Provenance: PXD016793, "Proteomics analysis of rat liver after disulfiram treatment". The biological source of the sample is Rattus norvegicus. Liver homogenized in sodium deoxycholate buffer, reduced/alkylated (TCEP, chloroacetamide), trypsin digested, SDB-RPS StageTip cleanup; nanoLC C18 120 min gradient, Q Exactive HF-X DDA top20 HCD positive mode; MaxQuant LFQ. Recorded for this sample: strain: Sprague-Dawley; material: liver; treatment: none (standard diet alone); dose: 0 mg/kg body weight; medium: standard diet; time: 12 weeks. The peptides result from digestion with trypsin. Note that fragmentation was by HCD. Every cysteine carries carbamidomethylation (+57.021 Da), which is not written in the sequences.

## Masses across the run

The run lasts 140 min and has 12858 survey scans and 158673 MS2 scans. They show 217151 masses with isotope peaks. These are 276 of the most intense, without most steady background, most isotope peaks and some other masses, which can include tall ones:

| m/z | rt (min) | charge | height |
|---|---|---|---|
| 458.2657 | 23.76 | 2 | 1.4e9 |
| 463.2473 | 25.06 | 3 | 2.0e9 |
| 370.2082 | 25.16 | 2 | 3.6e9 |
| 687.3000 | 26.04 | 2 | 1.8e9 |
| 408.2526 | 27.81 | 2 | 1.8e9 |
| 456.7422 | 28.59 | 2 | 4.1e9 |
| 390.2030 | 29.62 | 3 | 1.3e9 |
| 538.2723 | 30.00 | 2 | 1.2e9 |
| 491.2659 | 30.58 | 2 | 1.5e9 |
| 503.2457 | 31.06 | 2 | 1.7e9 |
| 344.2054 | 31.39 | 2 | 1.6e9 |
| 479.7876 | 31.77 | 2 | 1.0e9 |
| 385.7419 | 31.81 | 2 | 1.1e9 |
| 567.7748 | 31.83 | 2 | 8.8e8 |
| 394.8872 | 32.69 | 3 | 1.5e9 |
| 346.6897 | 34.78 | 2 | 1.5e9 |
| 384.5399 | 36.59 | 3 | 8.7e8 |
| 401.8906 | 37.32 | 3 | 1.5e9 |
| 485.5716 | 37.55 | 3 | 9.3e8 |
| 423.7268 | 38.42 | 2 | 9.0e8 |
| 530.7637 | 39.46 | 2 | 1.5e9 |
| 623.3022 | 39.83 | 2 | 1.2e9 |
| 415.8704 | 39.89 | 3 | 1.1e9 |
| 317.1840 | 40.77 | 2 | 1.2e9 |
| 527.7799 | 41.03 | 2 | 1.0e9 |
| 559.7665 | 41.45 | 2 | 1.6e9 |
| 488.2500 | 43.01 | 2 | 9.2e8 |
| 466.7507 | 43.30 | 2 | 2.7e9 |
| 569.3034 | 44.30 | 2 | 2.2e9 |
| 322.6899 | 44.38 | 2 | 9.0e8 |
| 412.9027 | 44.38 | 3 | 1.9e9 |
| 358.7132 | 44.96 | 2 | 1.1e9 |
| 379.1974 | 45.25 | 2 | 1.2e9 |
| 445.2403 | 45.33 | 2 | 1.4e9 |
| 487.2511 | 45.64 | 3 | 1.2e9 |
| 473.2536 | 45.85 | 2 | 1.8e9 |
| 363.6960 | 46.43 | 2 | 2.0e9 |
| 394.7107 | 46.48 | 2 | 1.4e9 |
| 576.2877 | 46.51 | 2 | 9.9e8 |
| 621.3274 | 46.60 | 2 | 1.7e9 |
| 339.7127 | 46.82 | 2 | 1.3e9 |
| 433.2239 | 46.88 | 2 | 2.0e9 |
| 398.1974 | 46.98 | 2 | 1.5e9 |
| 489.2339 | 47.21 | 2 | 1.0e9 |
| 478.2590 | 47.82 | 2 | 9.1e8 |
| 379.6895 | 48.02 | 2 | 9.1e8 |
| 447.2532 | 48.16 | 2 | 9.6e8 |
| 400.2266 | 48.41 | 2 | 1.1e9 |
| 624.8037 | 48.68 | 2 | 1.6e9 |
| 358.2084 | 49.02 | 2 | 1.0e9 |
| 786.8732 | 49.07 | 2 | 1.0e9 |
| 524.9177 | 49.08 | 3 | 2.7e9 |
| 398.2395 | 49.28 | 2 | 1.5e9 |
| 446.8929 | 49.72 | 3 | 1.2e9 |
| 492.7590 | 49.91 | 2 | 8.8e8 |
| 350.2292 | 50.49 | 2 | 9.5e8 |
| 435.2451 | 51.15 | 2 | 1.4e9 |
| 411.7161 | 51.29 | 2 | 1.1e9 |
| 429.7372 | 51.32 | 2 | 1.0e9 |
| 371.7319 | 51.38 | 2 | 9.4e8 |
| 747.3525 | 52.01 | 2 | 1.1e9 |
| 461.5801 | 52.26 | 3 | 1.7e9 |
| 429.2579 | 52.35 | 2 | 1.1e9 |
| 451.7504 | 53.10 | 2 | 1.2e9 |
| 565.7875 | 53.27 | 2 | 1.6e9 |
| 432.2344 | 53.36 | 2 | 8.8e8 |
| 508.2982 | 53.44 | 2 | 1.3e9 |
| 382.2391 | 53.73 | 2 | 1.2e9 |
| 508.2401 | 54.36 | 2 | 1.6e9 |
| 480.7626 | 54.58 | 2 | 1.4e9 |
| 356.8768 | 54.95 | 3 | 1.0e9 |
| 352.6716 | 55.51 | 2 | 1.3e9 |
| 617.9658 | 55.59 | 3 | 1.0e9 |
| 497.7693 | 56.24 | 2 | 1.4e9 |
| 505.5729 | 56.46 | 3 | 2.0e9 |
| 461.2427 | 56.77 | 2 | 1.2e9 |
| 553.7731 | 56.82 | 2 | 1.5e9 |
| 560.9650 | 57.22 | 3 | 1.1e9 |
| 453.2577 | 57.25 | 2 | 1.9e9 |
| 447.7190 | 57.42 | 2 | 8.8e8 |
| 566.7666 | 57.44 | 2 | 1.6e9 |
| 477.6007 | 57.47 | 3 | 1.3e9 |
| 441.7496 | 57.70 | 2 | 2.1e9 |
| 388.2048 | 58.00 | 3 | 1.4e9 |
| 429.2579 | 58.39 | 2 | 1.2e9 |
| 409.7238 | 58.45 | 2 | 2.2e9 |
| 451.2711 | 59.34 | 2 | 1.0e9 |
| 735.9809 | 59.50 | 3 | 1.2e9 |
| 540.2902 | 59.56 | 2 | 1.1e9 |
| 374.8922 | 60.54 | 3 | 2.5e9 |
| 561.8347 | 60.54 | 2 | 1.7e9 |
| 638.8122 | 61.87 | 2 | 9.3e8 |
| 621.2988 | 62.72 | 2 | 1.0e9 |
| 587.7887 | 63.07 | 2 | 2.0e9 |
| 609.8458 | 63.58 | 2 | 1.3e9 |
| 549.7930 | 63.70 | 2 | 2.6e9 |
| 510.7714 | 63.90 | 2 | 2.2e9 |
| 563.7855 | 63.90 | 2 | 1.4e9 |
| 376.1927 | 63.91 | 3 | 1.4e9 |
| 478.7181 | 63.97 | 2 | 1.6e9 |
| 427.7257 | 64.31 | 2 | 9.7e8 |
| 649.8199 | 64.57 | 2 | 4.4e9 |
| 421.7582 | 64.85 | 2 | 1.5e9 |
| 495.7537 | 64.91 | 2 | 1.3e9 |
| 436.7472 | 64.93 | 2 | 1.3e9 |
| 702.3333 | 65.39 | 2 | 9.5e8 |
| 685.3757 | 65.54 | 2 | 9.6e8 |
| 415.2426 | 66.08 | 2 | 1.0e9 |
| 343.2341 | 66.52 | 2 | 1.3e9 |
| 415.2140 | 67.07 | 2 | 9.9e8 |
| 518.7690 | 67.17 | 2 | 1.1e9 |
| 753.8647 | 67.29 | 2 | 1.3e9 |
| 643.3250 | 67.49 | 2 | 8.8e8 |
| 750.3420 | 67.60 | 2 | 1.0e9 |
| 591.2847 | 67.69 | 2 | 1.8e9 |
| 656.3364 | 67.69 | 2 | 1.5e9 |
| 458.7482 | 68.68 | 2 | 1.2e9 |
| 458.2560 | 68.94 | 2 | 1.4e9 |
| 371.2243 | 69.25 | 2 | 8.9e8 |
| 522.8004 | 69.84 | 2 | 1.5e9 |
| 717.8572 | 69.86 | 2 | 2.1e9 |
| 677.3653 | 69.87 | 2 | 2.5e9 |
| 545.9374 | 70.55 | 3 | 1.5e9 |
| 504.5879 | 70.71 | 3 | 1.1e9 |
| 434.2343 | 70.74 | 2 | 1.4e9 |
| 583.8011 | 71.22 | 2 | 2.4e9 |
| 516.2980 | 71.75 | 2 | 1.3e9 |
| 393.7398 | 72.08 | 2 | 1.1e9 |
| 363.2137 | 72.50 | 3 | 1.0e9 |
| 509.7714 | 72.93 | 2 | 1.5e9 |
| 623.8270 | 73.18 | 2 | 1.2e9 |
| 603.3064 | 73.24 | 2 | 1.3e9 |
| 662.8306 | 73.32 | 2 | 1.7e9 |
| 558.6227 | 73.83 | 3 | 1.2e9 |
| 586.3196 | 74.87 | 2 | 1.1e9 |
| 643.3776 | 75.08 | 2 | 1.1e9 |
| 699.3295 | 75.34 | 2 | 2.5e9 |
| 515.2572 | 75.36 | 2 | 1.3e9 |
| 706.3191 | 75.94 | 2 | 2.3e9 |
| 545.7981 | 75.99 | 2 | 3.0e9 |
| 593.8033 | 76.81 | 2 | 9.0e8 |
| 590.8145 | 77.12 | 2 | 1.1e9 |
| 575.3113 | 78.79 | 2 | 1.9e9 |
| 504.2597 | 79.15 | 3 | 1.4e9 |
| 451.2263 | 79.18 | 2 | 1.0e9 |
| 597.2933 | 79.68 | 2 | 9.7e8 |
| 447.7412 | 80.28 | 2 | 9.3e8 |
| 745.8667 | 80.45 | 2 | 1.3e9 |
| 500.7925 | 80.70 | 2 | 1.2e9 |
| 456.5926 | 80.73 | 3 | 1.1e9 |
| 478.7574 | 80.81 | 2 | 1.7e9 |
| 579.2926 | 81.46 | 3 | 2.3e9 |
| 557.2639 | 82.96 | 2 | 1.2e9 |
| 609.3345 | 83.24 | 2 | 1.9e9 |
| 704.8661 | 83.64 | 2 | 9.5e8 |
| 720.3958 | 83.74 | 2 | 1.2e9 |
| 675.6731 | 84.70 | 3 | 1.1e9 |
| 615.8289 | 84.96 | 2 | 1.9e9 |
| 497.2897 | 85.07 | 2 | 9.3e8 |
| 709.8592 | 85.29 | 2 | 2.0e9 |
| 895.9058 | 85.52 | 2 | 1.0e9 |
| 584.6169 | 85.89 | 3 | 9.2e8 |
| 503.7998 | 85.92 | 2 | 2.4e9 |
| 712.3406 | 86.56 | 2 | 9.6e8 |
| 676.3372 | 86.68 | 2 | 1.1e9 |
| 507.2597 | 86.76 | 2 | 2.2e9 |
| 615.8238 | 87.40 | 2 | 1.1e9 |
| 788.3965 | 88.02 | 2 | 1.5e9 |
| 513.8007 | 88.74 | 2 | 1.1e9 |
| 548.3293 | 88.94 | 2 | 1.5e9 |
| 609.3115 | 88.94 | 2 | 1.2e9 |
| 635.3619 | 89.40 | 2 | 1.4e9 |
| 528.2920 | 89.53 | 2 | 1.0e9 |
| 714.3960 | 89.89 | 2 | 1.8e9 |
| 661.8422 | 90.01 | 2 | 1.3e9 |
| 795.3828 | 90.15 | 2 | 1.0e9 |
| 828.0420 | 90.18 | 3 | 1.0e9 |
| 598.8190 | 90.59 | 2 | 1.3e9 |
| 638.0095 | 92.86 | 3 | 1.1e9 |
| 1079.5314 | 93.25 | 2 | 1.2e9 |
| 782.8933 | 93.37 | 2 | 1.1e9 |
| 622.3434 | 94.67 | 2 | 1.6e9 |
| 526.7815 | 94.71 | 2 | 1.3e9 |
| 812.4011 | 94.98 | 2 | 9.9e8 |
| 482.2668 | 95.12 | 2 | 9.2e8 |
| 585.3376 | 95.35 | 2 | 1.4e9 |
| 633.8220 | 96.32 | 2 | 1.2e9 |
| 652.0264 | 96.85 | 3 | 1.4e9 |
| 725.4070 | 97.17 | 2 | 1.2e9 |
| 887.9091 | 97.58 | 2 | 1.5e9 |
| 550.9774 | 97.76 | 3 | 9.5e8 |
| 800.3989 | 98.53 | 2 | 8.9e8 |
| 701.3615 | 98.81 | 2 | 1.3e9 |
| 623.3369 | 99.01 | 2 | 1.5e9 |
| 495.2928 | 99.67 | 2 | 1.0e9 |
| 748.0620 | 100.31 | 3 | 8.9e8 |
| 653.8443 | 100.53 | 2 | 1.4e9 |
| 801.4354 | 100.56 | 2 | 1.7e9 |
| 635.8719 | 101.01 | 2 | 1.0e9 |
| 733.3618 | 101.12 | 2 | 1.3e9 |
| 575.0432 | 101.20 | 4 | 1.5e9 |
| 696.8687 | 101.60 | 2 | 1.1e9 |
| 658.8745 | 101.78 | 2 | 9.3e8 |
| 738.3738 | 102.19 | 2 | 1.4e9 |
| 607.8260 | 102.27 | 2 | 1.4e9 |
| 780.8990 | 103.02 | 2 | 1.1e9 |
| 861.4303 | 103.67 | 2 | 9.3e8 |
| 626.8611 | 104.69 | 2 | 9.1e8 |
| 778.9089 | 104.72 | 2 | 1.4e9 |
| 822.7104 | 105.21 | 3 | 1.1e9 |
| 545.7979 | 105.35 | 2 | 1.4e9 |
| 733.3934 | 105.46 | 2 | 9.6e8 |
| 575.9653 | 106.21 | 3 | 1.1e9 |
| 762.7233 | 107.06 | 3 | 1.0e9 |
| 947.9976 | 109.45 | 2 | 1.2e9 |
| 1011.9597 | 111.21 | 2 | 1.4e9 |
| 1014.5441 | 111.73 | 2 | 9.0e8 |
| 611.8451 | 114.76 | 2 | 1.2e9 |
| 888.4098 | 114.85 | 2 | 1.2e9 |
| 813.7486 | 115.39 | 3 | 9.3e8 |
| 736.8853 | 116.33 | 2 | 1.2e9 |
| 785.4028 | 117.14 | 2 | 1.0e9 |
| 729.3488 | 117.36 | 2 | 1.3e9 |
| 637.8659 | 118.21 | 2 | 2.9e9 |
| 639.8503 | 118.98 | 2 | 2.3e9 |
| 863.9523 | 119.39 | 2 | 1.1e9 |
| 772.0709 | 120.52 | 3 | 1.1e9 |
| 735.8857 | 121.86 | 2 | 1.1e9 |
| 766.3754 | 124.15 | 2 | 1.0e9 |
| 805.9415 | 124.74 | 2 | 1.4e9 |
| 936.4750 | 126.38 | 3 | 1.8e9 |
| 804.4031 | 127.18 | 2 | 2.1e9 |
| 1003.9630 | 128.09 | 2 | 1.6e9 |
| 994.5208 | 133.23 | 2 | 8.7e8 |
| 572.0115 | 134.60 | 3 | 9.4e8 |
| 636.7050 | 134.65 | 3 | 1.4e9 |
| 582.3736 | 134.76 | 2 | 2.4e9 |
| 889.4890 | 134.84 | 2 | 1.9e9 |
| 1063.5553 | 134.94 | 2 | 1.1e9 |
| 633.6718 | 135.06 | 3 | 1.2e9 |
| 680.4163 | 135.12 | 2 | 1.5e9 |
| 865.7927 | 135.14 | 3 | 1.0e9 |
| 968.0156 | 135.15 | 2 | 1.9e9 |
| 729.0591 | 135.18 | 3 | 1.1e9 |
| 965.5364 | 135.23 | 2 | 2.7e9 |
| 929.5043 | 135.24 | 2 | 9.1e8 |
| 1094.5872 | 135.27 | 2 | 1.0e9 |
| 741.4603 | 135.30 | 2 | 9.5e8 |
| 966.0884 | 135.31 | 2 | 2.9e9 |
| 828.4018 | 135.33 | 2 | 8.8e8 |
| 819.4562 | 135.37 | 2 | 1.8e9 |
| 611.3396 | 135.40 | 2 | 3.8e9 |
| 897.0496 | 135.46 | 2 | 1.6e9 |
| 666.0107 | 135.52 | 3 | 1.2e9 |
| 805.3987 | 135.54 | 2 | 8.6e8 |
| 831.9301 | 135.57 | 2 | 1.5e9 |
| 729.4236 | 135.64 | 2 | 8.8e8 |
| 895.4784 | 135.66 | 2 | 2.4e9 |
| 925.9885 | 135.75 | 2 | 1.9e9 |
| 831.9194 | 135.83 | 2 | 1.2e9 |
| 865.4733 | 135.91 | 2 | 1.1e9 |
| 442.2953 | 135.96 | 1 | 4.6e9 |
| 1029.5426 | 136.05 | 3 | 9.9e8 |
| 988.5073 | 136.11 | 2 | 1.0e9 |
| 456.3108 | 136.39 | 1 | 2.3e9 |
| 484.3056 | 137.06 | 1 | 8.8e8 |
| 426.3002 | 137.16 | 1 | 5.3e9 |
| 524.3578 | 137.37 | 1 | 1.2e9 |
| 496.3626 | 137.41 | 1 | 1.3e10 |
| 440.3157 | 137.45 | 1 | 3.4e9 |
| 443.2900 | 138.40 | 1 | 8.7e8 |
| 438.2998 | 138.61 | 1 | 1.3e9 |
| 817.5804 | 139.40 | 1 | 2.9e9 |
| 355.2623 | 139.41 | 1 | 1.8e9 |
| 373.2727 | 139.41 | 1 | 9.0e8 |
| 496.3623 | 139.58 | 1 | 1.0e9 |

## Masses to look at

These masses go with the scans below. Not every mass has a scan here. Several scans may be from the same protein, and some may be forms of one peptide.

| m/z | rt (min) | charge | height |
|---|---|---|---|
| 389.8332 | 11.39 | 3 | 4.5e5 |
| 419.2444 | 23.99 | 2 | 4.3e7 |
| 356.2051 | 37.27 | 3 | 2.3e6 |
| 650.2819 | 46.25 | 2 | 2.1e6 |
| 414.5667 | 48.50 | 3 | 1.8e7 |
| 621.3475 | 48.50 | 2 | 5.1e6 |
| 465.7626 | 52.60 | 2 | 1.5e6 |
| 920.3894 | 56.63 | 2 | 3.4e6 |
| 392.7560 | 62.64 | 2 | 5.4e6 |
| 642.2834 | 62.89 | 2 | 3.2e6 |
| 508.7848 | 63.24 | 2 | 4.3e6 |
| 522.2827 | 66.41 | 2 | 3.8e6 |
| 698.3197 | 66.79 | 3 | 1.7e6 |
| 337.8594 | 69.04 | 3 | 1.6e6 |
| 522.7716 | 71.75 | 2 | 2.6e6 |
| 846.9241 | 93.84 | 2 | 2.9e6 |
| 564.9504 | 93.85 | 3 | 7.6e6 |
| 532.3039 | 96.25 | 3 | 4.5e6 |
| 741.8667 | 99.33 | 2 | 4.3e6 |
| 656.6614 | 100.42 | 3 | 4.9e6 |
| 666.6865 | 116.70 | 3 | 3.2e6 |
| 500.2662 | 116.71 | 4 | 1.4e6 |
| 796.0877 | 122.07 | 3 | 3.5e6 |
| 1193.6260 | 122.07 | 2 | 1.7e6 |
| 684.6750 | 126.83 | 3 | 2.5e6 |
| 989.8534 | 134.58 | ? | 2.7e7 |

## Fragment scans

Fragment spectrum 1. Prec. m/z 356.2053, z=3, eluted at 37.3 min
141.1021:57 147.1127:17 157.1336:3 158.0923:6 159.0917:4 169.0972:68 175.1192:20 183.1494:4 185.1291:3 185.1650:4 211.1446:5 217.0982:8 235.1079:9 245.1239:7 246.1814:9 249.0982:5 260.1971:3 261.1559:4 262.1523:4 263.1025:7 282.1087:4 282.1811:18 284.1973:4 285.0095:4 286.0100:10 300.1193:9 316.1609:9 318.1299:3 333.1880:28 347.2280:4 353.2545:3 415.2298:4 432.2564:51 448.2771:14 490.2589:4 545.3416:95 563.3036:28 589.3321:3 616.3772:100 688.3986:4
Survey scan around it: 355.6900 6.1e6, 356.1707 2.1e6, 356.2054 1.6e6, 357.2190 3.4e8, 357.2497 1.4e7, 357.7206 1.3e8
Ions assigned: y1 175.1192, y4 490.2589, y5 589.3321, y6 688.3986, y1-17 158.0923
Plausible peptides:
  IQHVVESVR (confidence 0.90)
From: Golgin B1 (Golgb1, G3V6A8)

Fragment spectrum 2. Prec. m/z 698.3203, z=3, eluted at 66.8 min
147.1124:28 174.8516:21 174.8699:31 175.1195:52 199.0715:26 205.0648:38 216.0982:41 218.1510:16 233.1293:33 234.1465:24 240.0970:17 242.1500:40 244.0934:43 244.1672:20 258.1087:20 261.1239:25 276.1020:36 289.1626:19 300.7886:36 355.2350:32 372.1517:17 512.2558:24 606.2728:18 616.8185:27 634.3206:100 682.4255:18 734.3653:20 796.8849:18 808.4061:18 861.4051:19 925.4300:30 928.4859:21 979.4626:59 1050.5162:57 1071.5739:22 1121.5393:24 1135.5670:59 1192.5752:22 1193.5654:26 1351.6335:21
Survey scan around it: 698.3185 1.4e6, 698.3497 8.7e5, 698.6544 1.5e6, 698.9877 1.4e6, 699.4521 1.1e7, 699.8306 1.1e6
Ions assigned: y1 147.1124, y2 234.1465, y5 606.2728, y6 734.3653, y10 1193.5654, y12 1351.6335, y14^2 796.8849, y15^2 861.4051, y16^2 925.4300, b2 244.0934, b3 372.1517, a2 216.0982
Plausible peptides:
  NEQELQSACDALKEENSK (confidence 0.99)
From: Golgin B1 (Golgb1, G3V6A8)

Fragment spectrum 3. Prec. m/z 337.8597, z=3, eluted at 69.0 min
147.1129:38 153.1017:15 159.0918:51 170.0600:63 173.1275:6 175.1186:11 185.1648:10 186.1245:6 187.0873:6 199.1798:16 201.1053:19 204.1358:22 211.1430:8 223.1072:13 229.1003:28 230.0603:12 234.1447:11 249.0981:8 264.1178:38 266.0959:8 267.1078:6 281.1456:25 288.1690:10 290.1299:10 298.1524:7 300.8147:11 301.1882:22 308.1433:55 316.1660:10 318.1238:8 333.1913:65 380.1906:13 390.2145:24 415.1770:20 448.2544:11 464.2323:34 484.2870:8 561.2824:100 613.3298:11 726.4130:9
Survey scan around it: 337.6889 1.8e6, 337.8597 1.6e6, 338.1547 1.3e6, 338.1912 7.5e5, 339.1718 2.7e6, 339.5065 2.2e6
Ions assigned: y1 147.1129, y2 234.1447, y4 484.2870, y5 613.3298, y6 726.4130, immonium W 159.0918
Plausible peptides:
  WVLEHISK (confidence 0.99)
From: Exo/endonuclease G (Exog, A0ABK0LY75)

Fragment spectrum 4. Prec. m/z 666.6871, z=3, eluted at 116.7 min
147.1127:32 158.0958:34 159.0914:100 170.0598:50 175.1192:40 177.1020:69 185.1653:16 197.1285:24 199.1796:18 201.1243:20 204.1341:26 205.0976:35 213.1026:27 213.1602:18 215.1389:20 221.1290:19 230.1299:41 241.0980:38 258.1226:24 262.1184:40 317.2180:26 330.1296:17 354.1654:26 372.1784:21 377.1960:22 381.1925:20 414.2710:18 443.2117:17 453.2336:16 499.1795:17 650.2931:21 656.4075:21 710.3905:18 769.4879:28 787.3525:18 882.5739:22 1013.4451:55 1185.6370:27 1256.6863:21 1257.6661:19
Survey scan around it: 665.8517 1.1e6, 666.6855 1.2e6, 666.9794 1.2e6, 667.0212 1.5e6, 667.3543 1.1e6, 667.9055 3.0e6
Ions assigned: y1 147.1127, y2 204.1341, y3 317.2180, y6 710.3905, y10 1185.6370, b2 258.1226, a2 230.1299, internal AEE 330.1296, internal EEL-18 354.1654, internal EEL 372.1784, internal AEEL 443.2117, immonium W 159.0914
Plausible peptides:
  WAEELIAAFKEHQQLGK (confidence 0.90)
From: Citramalyl-CoA lyase, mitochondrial (Clybl, Q5I0K3)
Further peaks fit a co-eluting peptide: GFGFITFTNPEHASDAMR, 3+, precursor 666.64. Ions: y1 175.1192, b2 205.0976, b3 262.1184, y3 377.1960, y6 650.2931, y7 787.3525, y9 1013.4451

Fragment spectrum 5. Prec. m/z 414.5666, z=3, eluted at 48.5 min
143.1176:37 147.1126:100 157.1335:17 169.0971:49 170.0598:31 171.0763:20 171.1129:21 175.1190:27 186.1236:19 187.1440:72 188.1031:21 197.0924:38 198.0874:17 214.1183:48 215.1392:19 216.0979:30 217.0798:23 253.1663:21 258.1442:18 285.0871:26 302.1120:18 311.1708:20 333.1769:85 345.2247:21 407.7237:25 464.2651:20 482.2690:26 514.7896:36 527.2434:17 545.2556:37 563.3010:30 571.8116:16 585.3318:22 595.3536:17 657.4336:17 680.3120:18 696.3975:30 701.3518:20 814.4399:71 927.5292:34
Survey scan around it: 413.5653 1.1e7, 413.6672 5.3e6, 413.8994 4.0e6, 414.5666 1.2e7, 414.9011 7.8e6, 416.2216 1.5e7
Ions assigned: y1 147.1126, y3 333.1769, y5 545.2556, y6 701.3518, y7 814.4399, y7^2 407.7237, y8 927.5292, y8^2 464.2651, y9^2 514.7896, y10^2 571.8116, b2 214.1183, y2-18 258.1442, y5-18 527.2434, y10-17^2 563.3010, b2-17 197.0924, a2 186.1236, internal TL-28 187.1440, internal NT-28 188.1031, internal NT-18 198.0874, internal TL 215.1392, internal NT 216.0979, internal IRPD 482.2690
Plausible peptides:
  VNTLIRPDGEK (confidence 0.99)
From: Large ribosomal subunit protein uL23 (Rpl23a, P62752)

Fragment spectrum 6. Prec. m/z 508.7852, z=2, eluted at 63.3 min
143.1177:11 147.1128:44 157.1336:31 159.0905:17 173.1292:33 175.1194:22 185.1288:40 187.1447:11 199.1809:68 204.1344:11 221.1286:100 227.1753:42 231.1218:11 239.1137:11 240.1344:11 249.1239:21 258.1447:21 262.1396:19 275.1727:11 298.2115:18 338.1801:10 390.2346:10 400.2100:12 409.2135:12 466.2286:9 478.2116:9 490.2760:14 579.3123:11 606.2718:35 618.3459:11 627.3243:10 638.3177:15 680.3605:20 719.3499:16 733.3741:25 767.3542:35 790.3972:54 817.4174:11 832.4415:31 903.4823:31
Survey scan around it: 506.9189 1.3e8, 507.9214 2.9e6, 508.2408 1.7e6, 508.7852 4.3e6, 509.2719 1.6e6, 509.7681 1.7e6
Ions assigned: y1 147.1128, y2 262.1396, y7 719.3499, y8 832.4415, y9 903.4823, b2 185.1288, b3 298.2115, a2 157.1336
Plausible peptides:
  LALGGLTEDK (confidence 0.99)
From: Golgin B1 (Golgb1, G3V6A8)
Further peaks fit a co-eluting peptide: SIHTLFGDK, 2+, precursor 509.27. Ions: b3 338.1801, y4 466.2286, y5 579.3123, y6 680.3605, y7 817.4174

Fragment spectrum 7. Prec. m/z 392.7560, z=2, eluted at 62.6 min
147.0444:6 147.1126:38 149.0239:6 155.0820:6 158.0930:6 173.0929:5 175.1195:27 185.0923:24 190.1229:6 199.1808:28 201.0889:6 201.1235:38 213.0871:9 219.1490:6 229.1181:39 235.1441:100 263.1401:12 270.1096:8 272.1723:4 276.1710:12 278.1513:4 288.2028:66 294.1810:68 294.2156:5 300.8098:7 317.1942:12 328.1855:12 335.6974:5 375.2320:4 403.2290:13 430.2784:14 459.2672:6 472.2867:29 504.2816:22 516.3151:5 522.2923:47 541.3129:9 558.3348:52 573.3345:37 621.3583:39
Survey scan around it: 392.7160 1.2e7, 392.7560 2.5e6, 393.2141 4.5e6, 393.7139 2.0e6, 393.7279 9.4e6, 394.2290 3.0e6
Ions assigned: y1 175.1195, y3 317.1942, y4 430.2784, y5 558.3348, y1-17 158.0930, y5-17 541.3129, a2 199.1808
Plausible peptides:
  LIQIAAR (confidence 0.75)
  none of these (confidence 0.25)
From: Heterogeneous nuclear ribonucleoprotein U-like 1 (Hnrnpul1, D4A962), if the peptide is right
Further peaks fit a co-eluting peptide: DPGLDLR, 2+, precursor 393.21. Ions: b2 213.0871, b3 270.1096, y2 288.2028, y3 403.2290, y4 516.3151, y5 573.3345

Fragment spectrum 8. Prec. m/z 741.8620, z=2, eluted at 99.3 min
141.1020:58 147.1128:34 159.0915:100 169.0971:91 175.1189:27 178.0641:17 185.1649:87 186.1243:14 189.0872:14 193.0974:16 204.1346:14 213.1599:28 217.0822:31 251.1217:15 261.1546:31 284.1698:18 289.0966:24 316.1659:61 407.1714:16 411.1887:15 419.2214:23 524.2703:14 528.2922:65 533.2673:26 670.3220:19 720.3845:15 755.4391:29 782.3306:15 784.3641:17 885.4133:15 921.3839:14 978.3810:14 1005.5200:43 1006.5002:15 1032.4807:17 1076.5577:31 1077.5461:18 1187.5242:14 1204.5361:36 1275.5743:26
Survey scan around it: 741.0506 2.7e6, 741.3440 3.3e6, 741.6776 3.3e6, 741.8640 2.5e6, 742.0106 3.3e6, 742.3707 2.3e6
Ions assigned: y1 147.1128, y2 284.1698, y4 528.2922, y8 1005.5200, y9 1076.5577, b3 407.1714, a2 193.0974, immonium W 159.0915
Plausible peptides:
  GYWASYNIPFHK (confidence 0.90)
From: Phospholipase B-like 1 (Plbd1, Q5U2V4)
Further peaks fit a co-eluting peptide: VIPAFMCQAGDFTNHNGTGGK, 3+, precursor 741.34. Ions: y2 204.1346, b2 213.1599, y3 261.1546, y6 533.2673, y7 670.3220, y8 784.3641, y9 885.4133, y10 1032.4807, y12 1204.5361, y13 1275.5743

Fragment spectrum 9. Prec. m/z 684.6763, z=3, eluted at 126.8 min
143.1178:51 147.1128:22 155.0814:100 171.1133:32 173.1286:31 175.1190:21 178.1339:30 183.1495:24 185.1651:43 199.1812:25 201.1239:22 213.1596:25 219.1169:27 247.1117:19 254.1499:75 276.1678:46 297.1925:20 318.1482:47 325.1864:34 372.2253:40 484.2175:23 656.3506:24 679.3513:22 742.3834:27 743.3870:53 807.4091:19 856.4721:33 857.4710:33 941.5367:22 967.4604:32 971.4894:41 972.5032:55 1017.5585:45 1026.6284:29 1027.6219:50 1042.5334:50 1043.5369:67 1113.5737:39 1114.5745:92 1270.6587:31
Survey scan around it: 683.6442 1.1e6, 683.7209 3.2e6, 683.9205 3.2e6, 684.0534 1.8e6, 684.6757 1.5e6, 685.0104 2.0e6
Ions assigned: y1 147.1128, y5 679.3513, y6 807.4091, y8 1017.5585, b2 171.1133, b3 318.1482, y9-18 1114.5745, b3-64 254.1499, a2 143.1178
Plausible peptides:
  GLM[+15.9949]VSLSTDDPLQFHFTK (confidence 0.90)
From: AMP deaminase 2 (Ampd2, Q02356)

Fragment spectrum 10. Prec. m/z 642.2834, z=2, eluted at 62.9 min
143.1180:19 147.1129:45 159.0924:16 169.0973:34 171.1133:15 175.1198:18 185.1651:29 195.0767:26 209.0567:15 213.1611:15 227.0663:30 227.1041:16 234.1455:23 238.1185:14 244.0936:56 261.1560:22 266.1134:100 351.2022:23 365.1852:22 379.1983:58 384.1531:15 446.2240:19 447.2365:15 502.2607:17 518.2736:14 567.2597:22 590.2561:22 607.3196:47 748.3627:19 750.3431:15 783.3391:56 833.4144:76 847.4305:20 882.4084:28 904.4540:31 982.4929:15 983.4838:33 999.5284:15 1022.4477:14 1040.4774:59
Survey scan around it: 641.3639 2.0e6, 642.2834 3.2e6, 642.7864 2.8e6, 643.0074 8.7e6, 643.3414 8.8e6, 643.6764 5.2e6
Ions assigned: y1 147.1129, y3 365.1852, y5 567.2597, y7 783.3391, y8 882.4084, y10 1040.4774, b2 244.0936, b2-17 227.0663, b4-18 384.1531
Plausible peptides:
  DQGTVTDMASMK (confidence 0.99)
From: Phospholipase B-like 1 (Plbd1, Q5U2V4)

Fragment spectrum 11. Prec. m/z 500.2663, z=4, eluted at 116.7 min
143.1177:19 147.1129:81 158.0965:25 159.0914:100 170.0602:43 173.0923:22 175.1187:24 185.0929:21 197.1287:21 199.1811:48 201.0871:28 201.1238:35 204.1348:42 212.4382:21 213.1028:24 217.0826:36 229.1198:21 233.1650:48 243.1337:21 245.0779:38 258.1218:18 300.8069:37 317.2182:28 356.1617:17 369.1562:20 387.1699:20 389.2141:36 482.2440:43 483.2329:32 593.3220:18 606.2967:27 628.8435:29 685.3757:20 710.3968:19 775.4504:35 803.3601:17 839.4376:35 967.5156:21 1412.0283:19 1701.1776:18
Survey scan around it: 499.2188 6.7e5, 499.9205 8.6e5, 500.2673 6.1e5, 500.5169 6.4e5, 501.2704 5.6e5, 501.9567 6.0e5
Same neutral mass as scan 4, at another charge and at about the same time. The peaks in common include that scan's b2, y1, y2, y3 and y6.
Ions assigned: y1 147.1129, y2 204.1348, y3 317.2182, y6 710.3968, y7 839.4376, y8 967.5156, y10^2 593.3220, y11^2 628.8435, y12^2 685.3757, b2 258.1218, b3 387.1699, b3-18 369.1562, immonium W 159.0914
Plausible peptides:
  WAEELIAAFKEHQQLGK (confidence 0.99)
From: Citramalyl-CoA lyase, mitochondrial (Clybl, Q5I0K3)

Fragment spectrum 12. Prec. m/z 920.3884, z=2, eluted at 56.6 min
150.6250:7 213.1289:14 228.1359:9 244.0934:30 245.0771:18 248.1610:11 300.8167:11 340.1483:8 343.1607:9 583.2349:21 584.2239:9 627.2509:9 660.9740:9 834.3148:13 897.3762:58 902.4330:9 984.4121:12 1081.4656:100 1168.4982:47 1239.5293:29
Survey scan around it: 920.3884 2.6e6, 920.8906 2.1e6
Ions assigned: y2 248.1610, y8 897.3762, y9 984.4121, y10 1081.4656, y11 1168.4982, y12 1239.5293, b2 245.0771, b3-18 340.1483, b5-18 583.2349, b5-17 584.2239, internal LN 228.1359, internal NE 244.0934, internal DLN 343.1607
Plausible peptides:
  EDLNEASPSPGGCYDTK (confidence 0.90)
From: Phospholipase B-like 1 (Plbd1, Q5U2V4)

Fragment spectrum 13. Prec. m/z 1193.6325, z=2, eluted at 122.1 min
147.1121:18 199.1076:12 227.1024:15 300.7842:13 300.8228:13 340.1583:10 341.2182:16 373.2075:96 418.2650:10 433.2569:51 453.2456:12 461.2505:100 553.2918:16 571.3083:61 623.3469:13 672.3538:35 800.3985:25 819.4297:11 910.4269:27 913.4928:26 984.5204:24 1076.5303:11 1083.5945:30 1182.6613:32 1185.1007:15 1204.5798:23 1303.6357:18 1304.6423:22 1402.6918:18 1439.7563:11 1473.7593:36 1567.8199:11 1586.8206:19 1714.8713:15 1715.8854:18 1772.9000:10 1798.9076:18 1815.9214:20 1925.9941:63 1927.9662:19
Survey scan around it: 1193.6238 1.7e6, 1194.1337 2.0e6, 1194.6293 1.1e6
Ions assigned: y1 147.1121, y3 373.2075, y5 571.3083, y7 819.4297, y9 1076.5303, y10 1204.5798, y11 1303.6357, y13 1473.7593, y14 1586.8206, y17 1925.9941, b4 461.2505, b6 672.3538, b7 800.3985, b8 913.4928, b9 984.5204, b10 1083.5945, b11 1182.6613, b13 1439.7563, b14 1567.8199, b15 1714.8713, b16 1815.9214, y5-18 553.2918, b16-17 1798.9076, a4 433.2569, prec-17^2 1185.1007, internal TP 199.1076, internal PE 227.1024, internal PNQ 340.1583, internal PNQI 453.2456, internal PNQIAV 623.3469, y11 iso1 1304.6423, b15 iso1 1715.8854
Plausible peptides:
  [-17.0265]-QVIHPNQIAVVQEQFTPTPEK (confidence 0.90)
From: Citramalyl-CoA lyase, mitochondrial (Clybl, Q5I0K3)

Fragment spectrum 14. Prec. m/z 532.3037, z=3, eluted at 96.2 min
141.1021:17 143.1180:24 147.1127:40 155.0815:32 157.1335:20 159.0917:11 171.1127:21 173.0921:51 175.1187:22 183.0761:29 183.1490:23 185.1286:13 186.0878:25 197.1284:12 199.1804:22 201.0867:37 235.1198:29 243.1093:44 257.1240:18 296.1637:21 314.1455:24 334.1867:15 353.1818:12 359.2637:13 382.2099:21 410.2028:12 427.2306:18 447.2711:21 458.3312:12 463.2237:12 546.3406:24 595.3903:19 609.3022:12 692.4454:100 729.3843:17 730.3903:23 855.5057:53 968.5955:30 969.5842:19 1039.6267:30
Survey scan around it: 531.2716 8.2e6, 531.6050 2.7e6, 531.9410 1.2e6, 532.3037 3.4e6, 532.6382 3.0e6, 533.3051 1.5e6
Ions assigned: y1 147.1127, y3 359.2637, y4 458.3312, y5 595.3903, y6 692.4454, y7 855.5057, y8 968.5955, y9 1039.6267, b2 201.0867, b2-18 183.0761, b4-18 353.1818, b5-18 410.2028, b7-18 609.3022, a2 173.0921, internal LG-28 143.1180, internal AL-28 157.1335, internal LG 171.1127, internal AL 185.1286, internal GQ 186.0878, internal PH 235.1198, internal GGQ 243.1093, internal GQA 257.1240, internal GGQA 314.1455, internal PHV 334.1867, internal PHVL 447.2711, internal PHVLV 546.3406
Plausible peptides:
  EALGGQALYPHVLVK (confidence 0.99)
From: Heterogeneous nuclear ribonucleoprotein U-like 1 (Hnrnpul1, D4A962)

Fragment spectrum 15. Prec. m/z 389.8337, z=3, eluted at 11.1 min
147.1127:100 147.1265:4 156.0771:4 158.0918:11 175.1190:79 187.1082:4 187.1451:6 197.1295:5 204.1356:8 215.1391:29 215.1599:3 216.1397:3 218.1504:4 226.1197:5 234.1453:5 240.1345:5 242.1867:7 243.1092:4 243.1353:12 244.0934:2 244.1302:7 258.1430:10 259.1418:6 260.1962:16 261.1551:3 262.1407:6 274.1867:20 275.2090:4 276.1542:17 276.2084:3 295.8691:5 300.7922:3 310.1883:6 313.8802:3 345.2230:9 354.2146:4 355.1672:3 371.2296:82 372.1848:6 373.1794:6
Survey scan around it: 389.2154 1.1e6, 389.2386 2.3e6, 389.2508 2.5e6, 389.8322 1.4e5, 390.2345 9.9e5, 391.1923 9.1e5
Ions assigned: -
Plausible peptides: unassigned

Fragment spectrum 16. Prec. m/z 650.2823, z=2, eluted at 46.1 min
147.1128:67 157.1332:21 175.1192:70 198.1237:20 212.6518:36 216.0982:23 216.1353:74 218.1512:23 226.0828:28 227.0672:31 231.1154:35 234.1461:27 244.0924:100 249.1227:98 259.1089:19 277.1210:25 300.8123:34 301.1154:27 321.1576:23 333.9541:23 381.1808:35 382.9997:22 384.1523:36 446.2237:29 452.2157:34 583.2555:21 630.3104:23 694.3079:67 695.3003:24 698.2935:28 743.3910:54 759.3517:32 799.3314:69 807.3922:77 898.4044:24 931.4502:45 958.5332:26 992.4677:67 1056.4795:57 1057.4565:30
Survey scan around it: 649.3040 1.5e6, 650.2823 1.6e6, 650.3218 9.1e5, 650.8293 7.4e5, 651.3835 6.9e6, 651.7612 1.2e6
Compared with scan 10, the neutral mass is about 16.00 Da heavier. Shared peaks include that scan's b2 and y1. Shifted by that mass: scan 10's y3 to 381.1808, y5 to 583.2555, y7 to 799.3314, y8 to 898.4044, y10 to 1056.4795.
Ions assigned: y1 147.1128, y3 381.1808, y4 452.2157, y5 583.2555, y6 698.2935, y7 799.3314, y8 898.4044, y10 1056.4795, b2 244.0924, b3 301.1154, y2-17 277.1210, y10-64 992.4677, b2-18 226.0828, b2-17 227.0672, b4-18 384.1523, a2 216.0982
Plausible peptides:
  DQGTVTDMASM[+15.9949]K (confidence 0.98)
From: Phospholipase B-like 1 (Plbd1, Q5U2V4)

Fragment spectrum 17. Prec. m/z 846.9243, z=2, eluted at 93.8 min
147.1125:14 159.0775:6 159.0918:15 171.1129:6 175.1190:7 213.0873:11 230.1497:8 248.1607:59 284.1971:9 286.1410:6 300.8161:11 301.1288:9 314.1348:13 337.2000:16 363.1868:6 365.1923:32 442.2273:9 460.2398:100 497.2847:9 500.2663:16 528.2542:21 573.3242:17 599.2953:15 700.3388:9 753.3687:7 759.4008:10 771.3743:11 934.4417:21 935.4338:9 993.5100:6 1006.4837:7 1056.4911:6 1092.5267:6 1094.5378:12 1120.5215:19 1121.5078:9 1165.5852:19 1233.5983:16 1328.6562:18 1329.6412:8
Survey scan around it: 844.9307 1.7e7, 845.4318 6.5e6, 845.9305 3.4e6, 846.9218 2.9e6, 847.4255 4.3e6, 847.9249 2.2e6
Ions assigned: y1 147.1125, y2 248.1607, y3 363.1868, y4 460.2398, y5 573.3242, y6 759.4008, y8 993.5100, y9 1094.5378, y10 1165.5852, y11 1328.6562, b4 365.1923, b5 528.2542, b6 599.2953, b7 700.3388, b8 771.3743, b9 934.4417, b10 1120.5215, b11 1233.5983, y2-18 230.1497, y4-18 442.2273, b8-18 753.3687, a4 337.2000, a10 1092.5267, internal PD 213.0873, internal HY 301.1288, internal PDT 314.1348, immonium W 159.0918
Plausible peptides:
  AGVHYATAYWLPDTK (confidence 0.99)
From: Phospholipase B-like 1 (Plbd1, Q5U2V4)

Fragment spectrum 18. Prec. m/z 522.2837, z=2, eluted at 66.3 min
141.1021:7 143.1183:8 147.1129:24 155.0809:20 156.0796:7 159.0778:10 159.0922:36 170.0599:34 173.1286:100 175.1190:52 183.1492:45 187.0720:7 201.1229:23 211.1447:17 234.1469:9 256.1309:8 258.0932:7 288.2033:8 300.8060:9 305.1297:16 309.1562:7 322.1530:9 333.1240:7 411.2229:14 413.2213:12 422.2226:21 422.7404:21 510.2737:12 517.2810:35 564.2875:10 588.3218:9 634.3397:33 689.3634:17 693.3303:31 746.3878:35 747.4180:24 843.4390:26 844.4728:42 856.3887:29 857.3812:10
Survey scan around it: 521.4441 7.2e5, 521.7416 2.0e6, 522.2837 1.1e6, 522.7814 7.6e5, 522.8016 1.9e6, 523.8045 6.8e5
Ions assigned: y1 147.1129, y4 517.2810, y5 588.3218, y6 689.3634, y7 746.3878, y8 843.4390, y8^2 422.2226, b2 201.1229, y8-18^2 413.2213, a2 173.1286, internal PGT 256.1309
Plausible peptides:
  SLPGTAPCLK (confidence 0.99)
From: AMP deaminase 2 (Ampd2, Q02356)

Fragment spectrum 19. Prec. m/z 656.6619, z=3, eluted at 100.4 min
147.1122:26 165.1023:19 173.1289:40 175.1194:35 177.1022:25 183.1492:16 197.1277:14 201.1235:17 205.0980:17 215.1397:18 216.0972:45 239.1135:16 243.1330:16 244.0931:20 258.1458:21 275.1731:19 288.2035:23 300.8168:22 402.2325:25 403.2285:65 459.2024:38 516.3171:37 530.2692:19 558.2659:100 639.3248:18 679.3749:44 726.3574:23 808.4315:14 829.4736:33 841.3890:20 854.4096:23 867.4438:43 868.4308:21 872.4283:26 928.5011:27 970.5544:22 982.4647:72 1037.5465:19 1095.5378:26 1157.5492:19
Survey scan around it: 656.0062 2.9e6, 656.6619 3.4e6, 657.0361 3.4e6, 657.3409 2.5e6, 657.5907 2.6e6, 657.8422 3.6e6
Ions assigned: y1 147.1122, y2 275.1731, y4 403.2285, y5 516.3171, y6 679.3749, y8 867.4438, y9 982.4647, y10 1095.5378, b2 239.1135, b4 459.2024, b5 558.2659, b8 872.4283, b11 1157.5492, y2-17 258.1458, b6-18 639.3248, b7-18 726.3574, b8-18 854.4096, a5 530.2692, internal SQ 216.0972
Plausible peptides:
  HTGYVVSQLDGMYLGAQK isolated at M+1 (confidence 0.99)
From: Phospholipase B-like 1 (Plbd1, Q5U2V4)

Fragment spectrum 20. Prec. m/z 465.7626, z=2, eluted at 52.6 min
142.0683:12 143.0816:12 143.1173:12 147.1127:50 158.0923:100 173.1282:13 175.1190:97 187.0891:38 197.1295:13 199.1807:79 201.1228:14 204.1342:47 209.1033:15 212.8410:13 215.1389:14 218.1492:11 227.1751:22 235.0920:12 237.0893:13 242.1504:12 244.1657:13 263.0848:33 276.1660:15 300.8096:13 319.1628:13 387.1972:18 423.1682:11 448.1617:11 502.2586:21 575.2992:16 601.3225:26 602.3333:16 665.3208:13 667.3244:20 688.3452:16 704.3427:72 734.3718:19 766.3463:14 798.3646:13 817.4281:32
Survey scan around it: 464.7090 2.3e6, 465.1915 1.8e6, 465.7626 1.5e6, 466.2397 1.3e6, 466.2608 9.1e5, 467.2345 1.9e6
Ions assigned: y1 147.1127, y2 218.1492, y5 575.2992, y6 704.3427, y7 817.4281, b2 227.1751, y2-17 201.1228, a2 199.1807
Plausible peptides:
  LLEEEVAK (confidence 0.99)
From: Golgin B1 (Golgb1, G3V6A8)

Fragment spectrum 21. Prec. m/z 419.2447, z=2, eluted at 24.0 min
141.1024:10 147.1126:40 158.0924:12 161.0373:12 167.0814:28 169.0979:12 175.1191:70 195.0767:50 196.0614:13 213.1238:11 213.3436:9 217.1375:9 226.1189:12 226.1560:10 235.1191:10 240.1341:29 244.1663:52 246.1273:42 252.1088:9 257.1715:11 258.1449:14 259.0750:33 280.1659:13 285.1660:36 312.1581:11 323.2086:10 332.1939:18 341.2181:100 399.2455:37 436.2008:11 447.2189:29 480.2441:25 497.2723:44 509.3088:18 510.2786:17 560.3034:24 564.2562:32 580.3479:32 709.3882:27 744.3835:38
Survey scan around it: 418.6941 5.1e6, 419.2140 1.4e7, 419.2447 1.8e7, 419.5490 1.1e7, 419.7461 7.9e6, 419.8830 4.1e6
Ions assigned: y1 147.1126, y2 244.1663, y3 341.2181, y5 509.3088, y6 580.3479, y7 709.3882, b2 258.1449, b5 497.2723, y2-18 226.1560, y3-18 323.2086, b2-18 240.1341, b3-17 312.1581, b5-17 480.2441
Plausible peptides:
  KEAPAPPK (confidence 0.90)
From: Large ribosomal subunit protein uL23 (Rpl23a, P62752)

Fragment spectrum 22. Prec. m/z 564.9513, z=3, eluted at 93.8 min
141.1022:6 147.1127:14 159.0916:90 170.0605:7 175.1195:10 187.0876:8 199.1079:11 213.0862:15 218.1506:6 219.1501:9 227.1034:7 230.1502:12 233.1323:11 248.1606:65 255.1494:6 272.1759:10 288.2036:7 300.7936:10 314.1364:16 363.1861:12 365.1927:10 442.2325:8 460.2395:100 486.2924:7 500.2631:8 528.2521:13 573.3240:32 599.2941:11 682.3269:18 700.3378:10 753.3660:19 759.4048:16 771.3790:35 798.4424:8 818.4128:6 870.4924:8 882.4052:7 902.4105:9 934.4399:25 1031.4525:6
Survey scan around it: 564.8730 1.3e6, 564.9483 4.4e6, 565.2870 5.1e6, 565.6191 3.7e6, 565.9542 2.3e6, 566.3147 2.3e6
The same neutral mass as scan 17, at another charge and at about the same time. Shared peaks include that scan's b8, b9, y1, y2, y3, y4, y5 and y6.
Ions assigned: y1 147.1127, y2 248.1606, y3 363.1861, y4 460.2395, y5 573.3240, y6 759.4048, b4 365.1927, b5 528.2521, b6 599.2941, b7 700.3378, b8 771.3790, b9 934.4399, y2-18 230.1502, y4-18 442.2325, b7-18 682.3269, b8-18 753.3660, a5 500.2631, internal PD 213.0862, internal PDT 314.1364, immonium W 159.0916
Plausible peptides:
  AGVHYATAYWLPDTK (confidence 0.99)
From: Phospholipase B-like 1 (Plbd1, Q5U2V4)

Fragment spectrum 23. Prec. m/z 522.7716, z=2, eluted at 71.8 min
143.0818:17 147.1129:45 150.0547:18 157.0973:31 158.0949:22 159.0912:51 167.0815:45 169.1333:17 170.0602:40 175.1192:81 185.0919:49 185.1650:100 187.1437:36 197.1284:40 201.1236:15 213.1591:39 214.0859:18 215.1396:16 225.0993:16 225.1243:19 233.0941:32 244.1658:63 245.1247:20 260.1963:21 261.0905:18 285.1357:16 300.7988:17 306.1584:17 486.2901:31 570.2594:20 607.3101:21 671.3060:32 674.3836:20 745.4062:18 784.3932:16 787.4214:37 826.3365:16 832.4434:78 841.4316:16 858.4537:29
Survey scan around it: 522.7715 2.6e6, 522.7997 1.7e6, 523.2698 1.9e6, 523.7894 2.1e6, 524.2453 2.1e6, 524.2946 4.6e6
Ions assigned: y1 147.1129, y2 260.1963, y4 486.2901, y7 787.4214, y8 858.4537, y8-17 841.4316, immonium W 159.0912
Plausible peptides:
  WAAETPELK (confidence 0.99)
From: Leucine-rich repeat flightless-interacting protein 1 (Lrrfip1, Q66HF9)

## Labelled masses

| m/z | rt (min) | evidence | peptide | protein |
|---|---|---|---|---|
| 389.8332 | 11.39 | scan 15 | not assigned | - |
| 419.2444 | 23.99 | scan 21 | KEAPAPPK | Rpl23a |
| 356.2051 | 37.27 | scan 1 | IQHVVESVR | Golgb1 |
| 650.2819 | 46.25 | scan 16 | DQGTVTDMASM[+15.9949]K | Plbd1 |
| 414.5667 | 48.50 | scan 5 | VNTLIRPDGEK | Rpl23a |
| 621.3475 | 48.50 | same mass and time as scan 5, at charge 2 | VNTLIRPDGEK | Rpl23a |
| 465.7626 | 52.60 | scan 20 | LLEEEVAK | Golgb1 |
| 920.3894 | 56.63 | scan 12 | EDLNEASPSPGGCYDTK | Plbd1 |
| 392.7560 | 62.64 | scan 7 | LIQIAAR (uncertain) | Hnrnpul1, if the peptide is right |
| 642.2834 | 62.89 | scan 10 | DQGTVTDMASMK | Plbd1 |
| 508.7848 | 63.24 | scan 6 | LALGGLTEDK | Golgb1 |
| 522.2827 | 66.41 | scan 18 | SLPGTAPCLK | Ampd2 |
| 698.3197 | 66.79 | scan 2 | NEQELQSACDALKEENSK | Golgb1 |
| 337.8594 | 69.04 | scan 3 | WVLEHISK | Exog |
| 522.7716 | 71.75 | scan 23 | WAAETPELK | Lrrfip1 |
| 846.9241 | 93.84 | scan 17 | AGVHYATAYWLPDTK | Plbd1 |
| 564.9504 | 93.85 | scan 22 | AGVHYATAYWLPDTK | Plbd1 |
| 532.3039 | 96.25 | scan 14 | EALGGQALYPHVLVK | Hnrnpul1 |
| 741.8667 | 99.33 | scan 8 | GYWASYNIPFHK | Plbd1 |
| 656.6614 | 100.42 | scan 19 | HTGYVVSQLDGMYLGAQK isolated at M+1 | Plbd1 |
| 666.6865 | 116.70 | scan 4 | WAEELIAAFKEHQQLGK | Clybl |
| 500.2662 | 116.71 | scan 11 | WAEELIAAFKEHQQLGK | Clybl |
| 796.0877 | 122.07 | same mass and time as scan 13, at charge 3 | [-17.0265]-QVIHPNQIAVVQEQFTPTPEK | Clybl |
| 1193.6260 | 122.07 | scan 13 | [-17.0265]-QVIHPNQIAVVQEQFTPTPEK | Clybl |
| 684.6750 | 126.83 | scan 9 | GLM[+15.9949]VSLSTDDPLQFHFTK | Ampd2 |
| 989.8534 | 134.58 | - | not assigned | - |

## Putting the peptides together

- Scans 1, 2, 6 and 20: 4 peptides of Golgin B1 (Golgb1, G3V6A8). These scans cover residues 386-403, 1552-1561, 1610-1618 and 1863-1870 of its 3228 residues.
- Scans 4, 11 and 13: 2 peptides of Citramalyl-CoA lyase, mitochondrial (Clybl, Q5I0K3). These scans cover residues 268-288 and 291-307 of its 338 residues.
- Scans 5 and 21: 2 peptides of Large ribosomal subunit protein uL23 (Rpl23a, P62752). These scans cover residues 7-14 and 124-134 of its 156 residues.
- Scans 8, 10, 12, 16, 17, 19 and 22: 5 peptides of Phospholipase B-like 1 (Plbd1, Q5U2V4). These scans cover residues 39-53, 162-179, 397-408, 441-452 and 478-494 of its 550 residues.
- Scans 9 and 18: 2 peptides of AMP deaminase 2 (Ampd2, Q02356). These scans cover residues 45-54 and 702-719 of its 824 residues.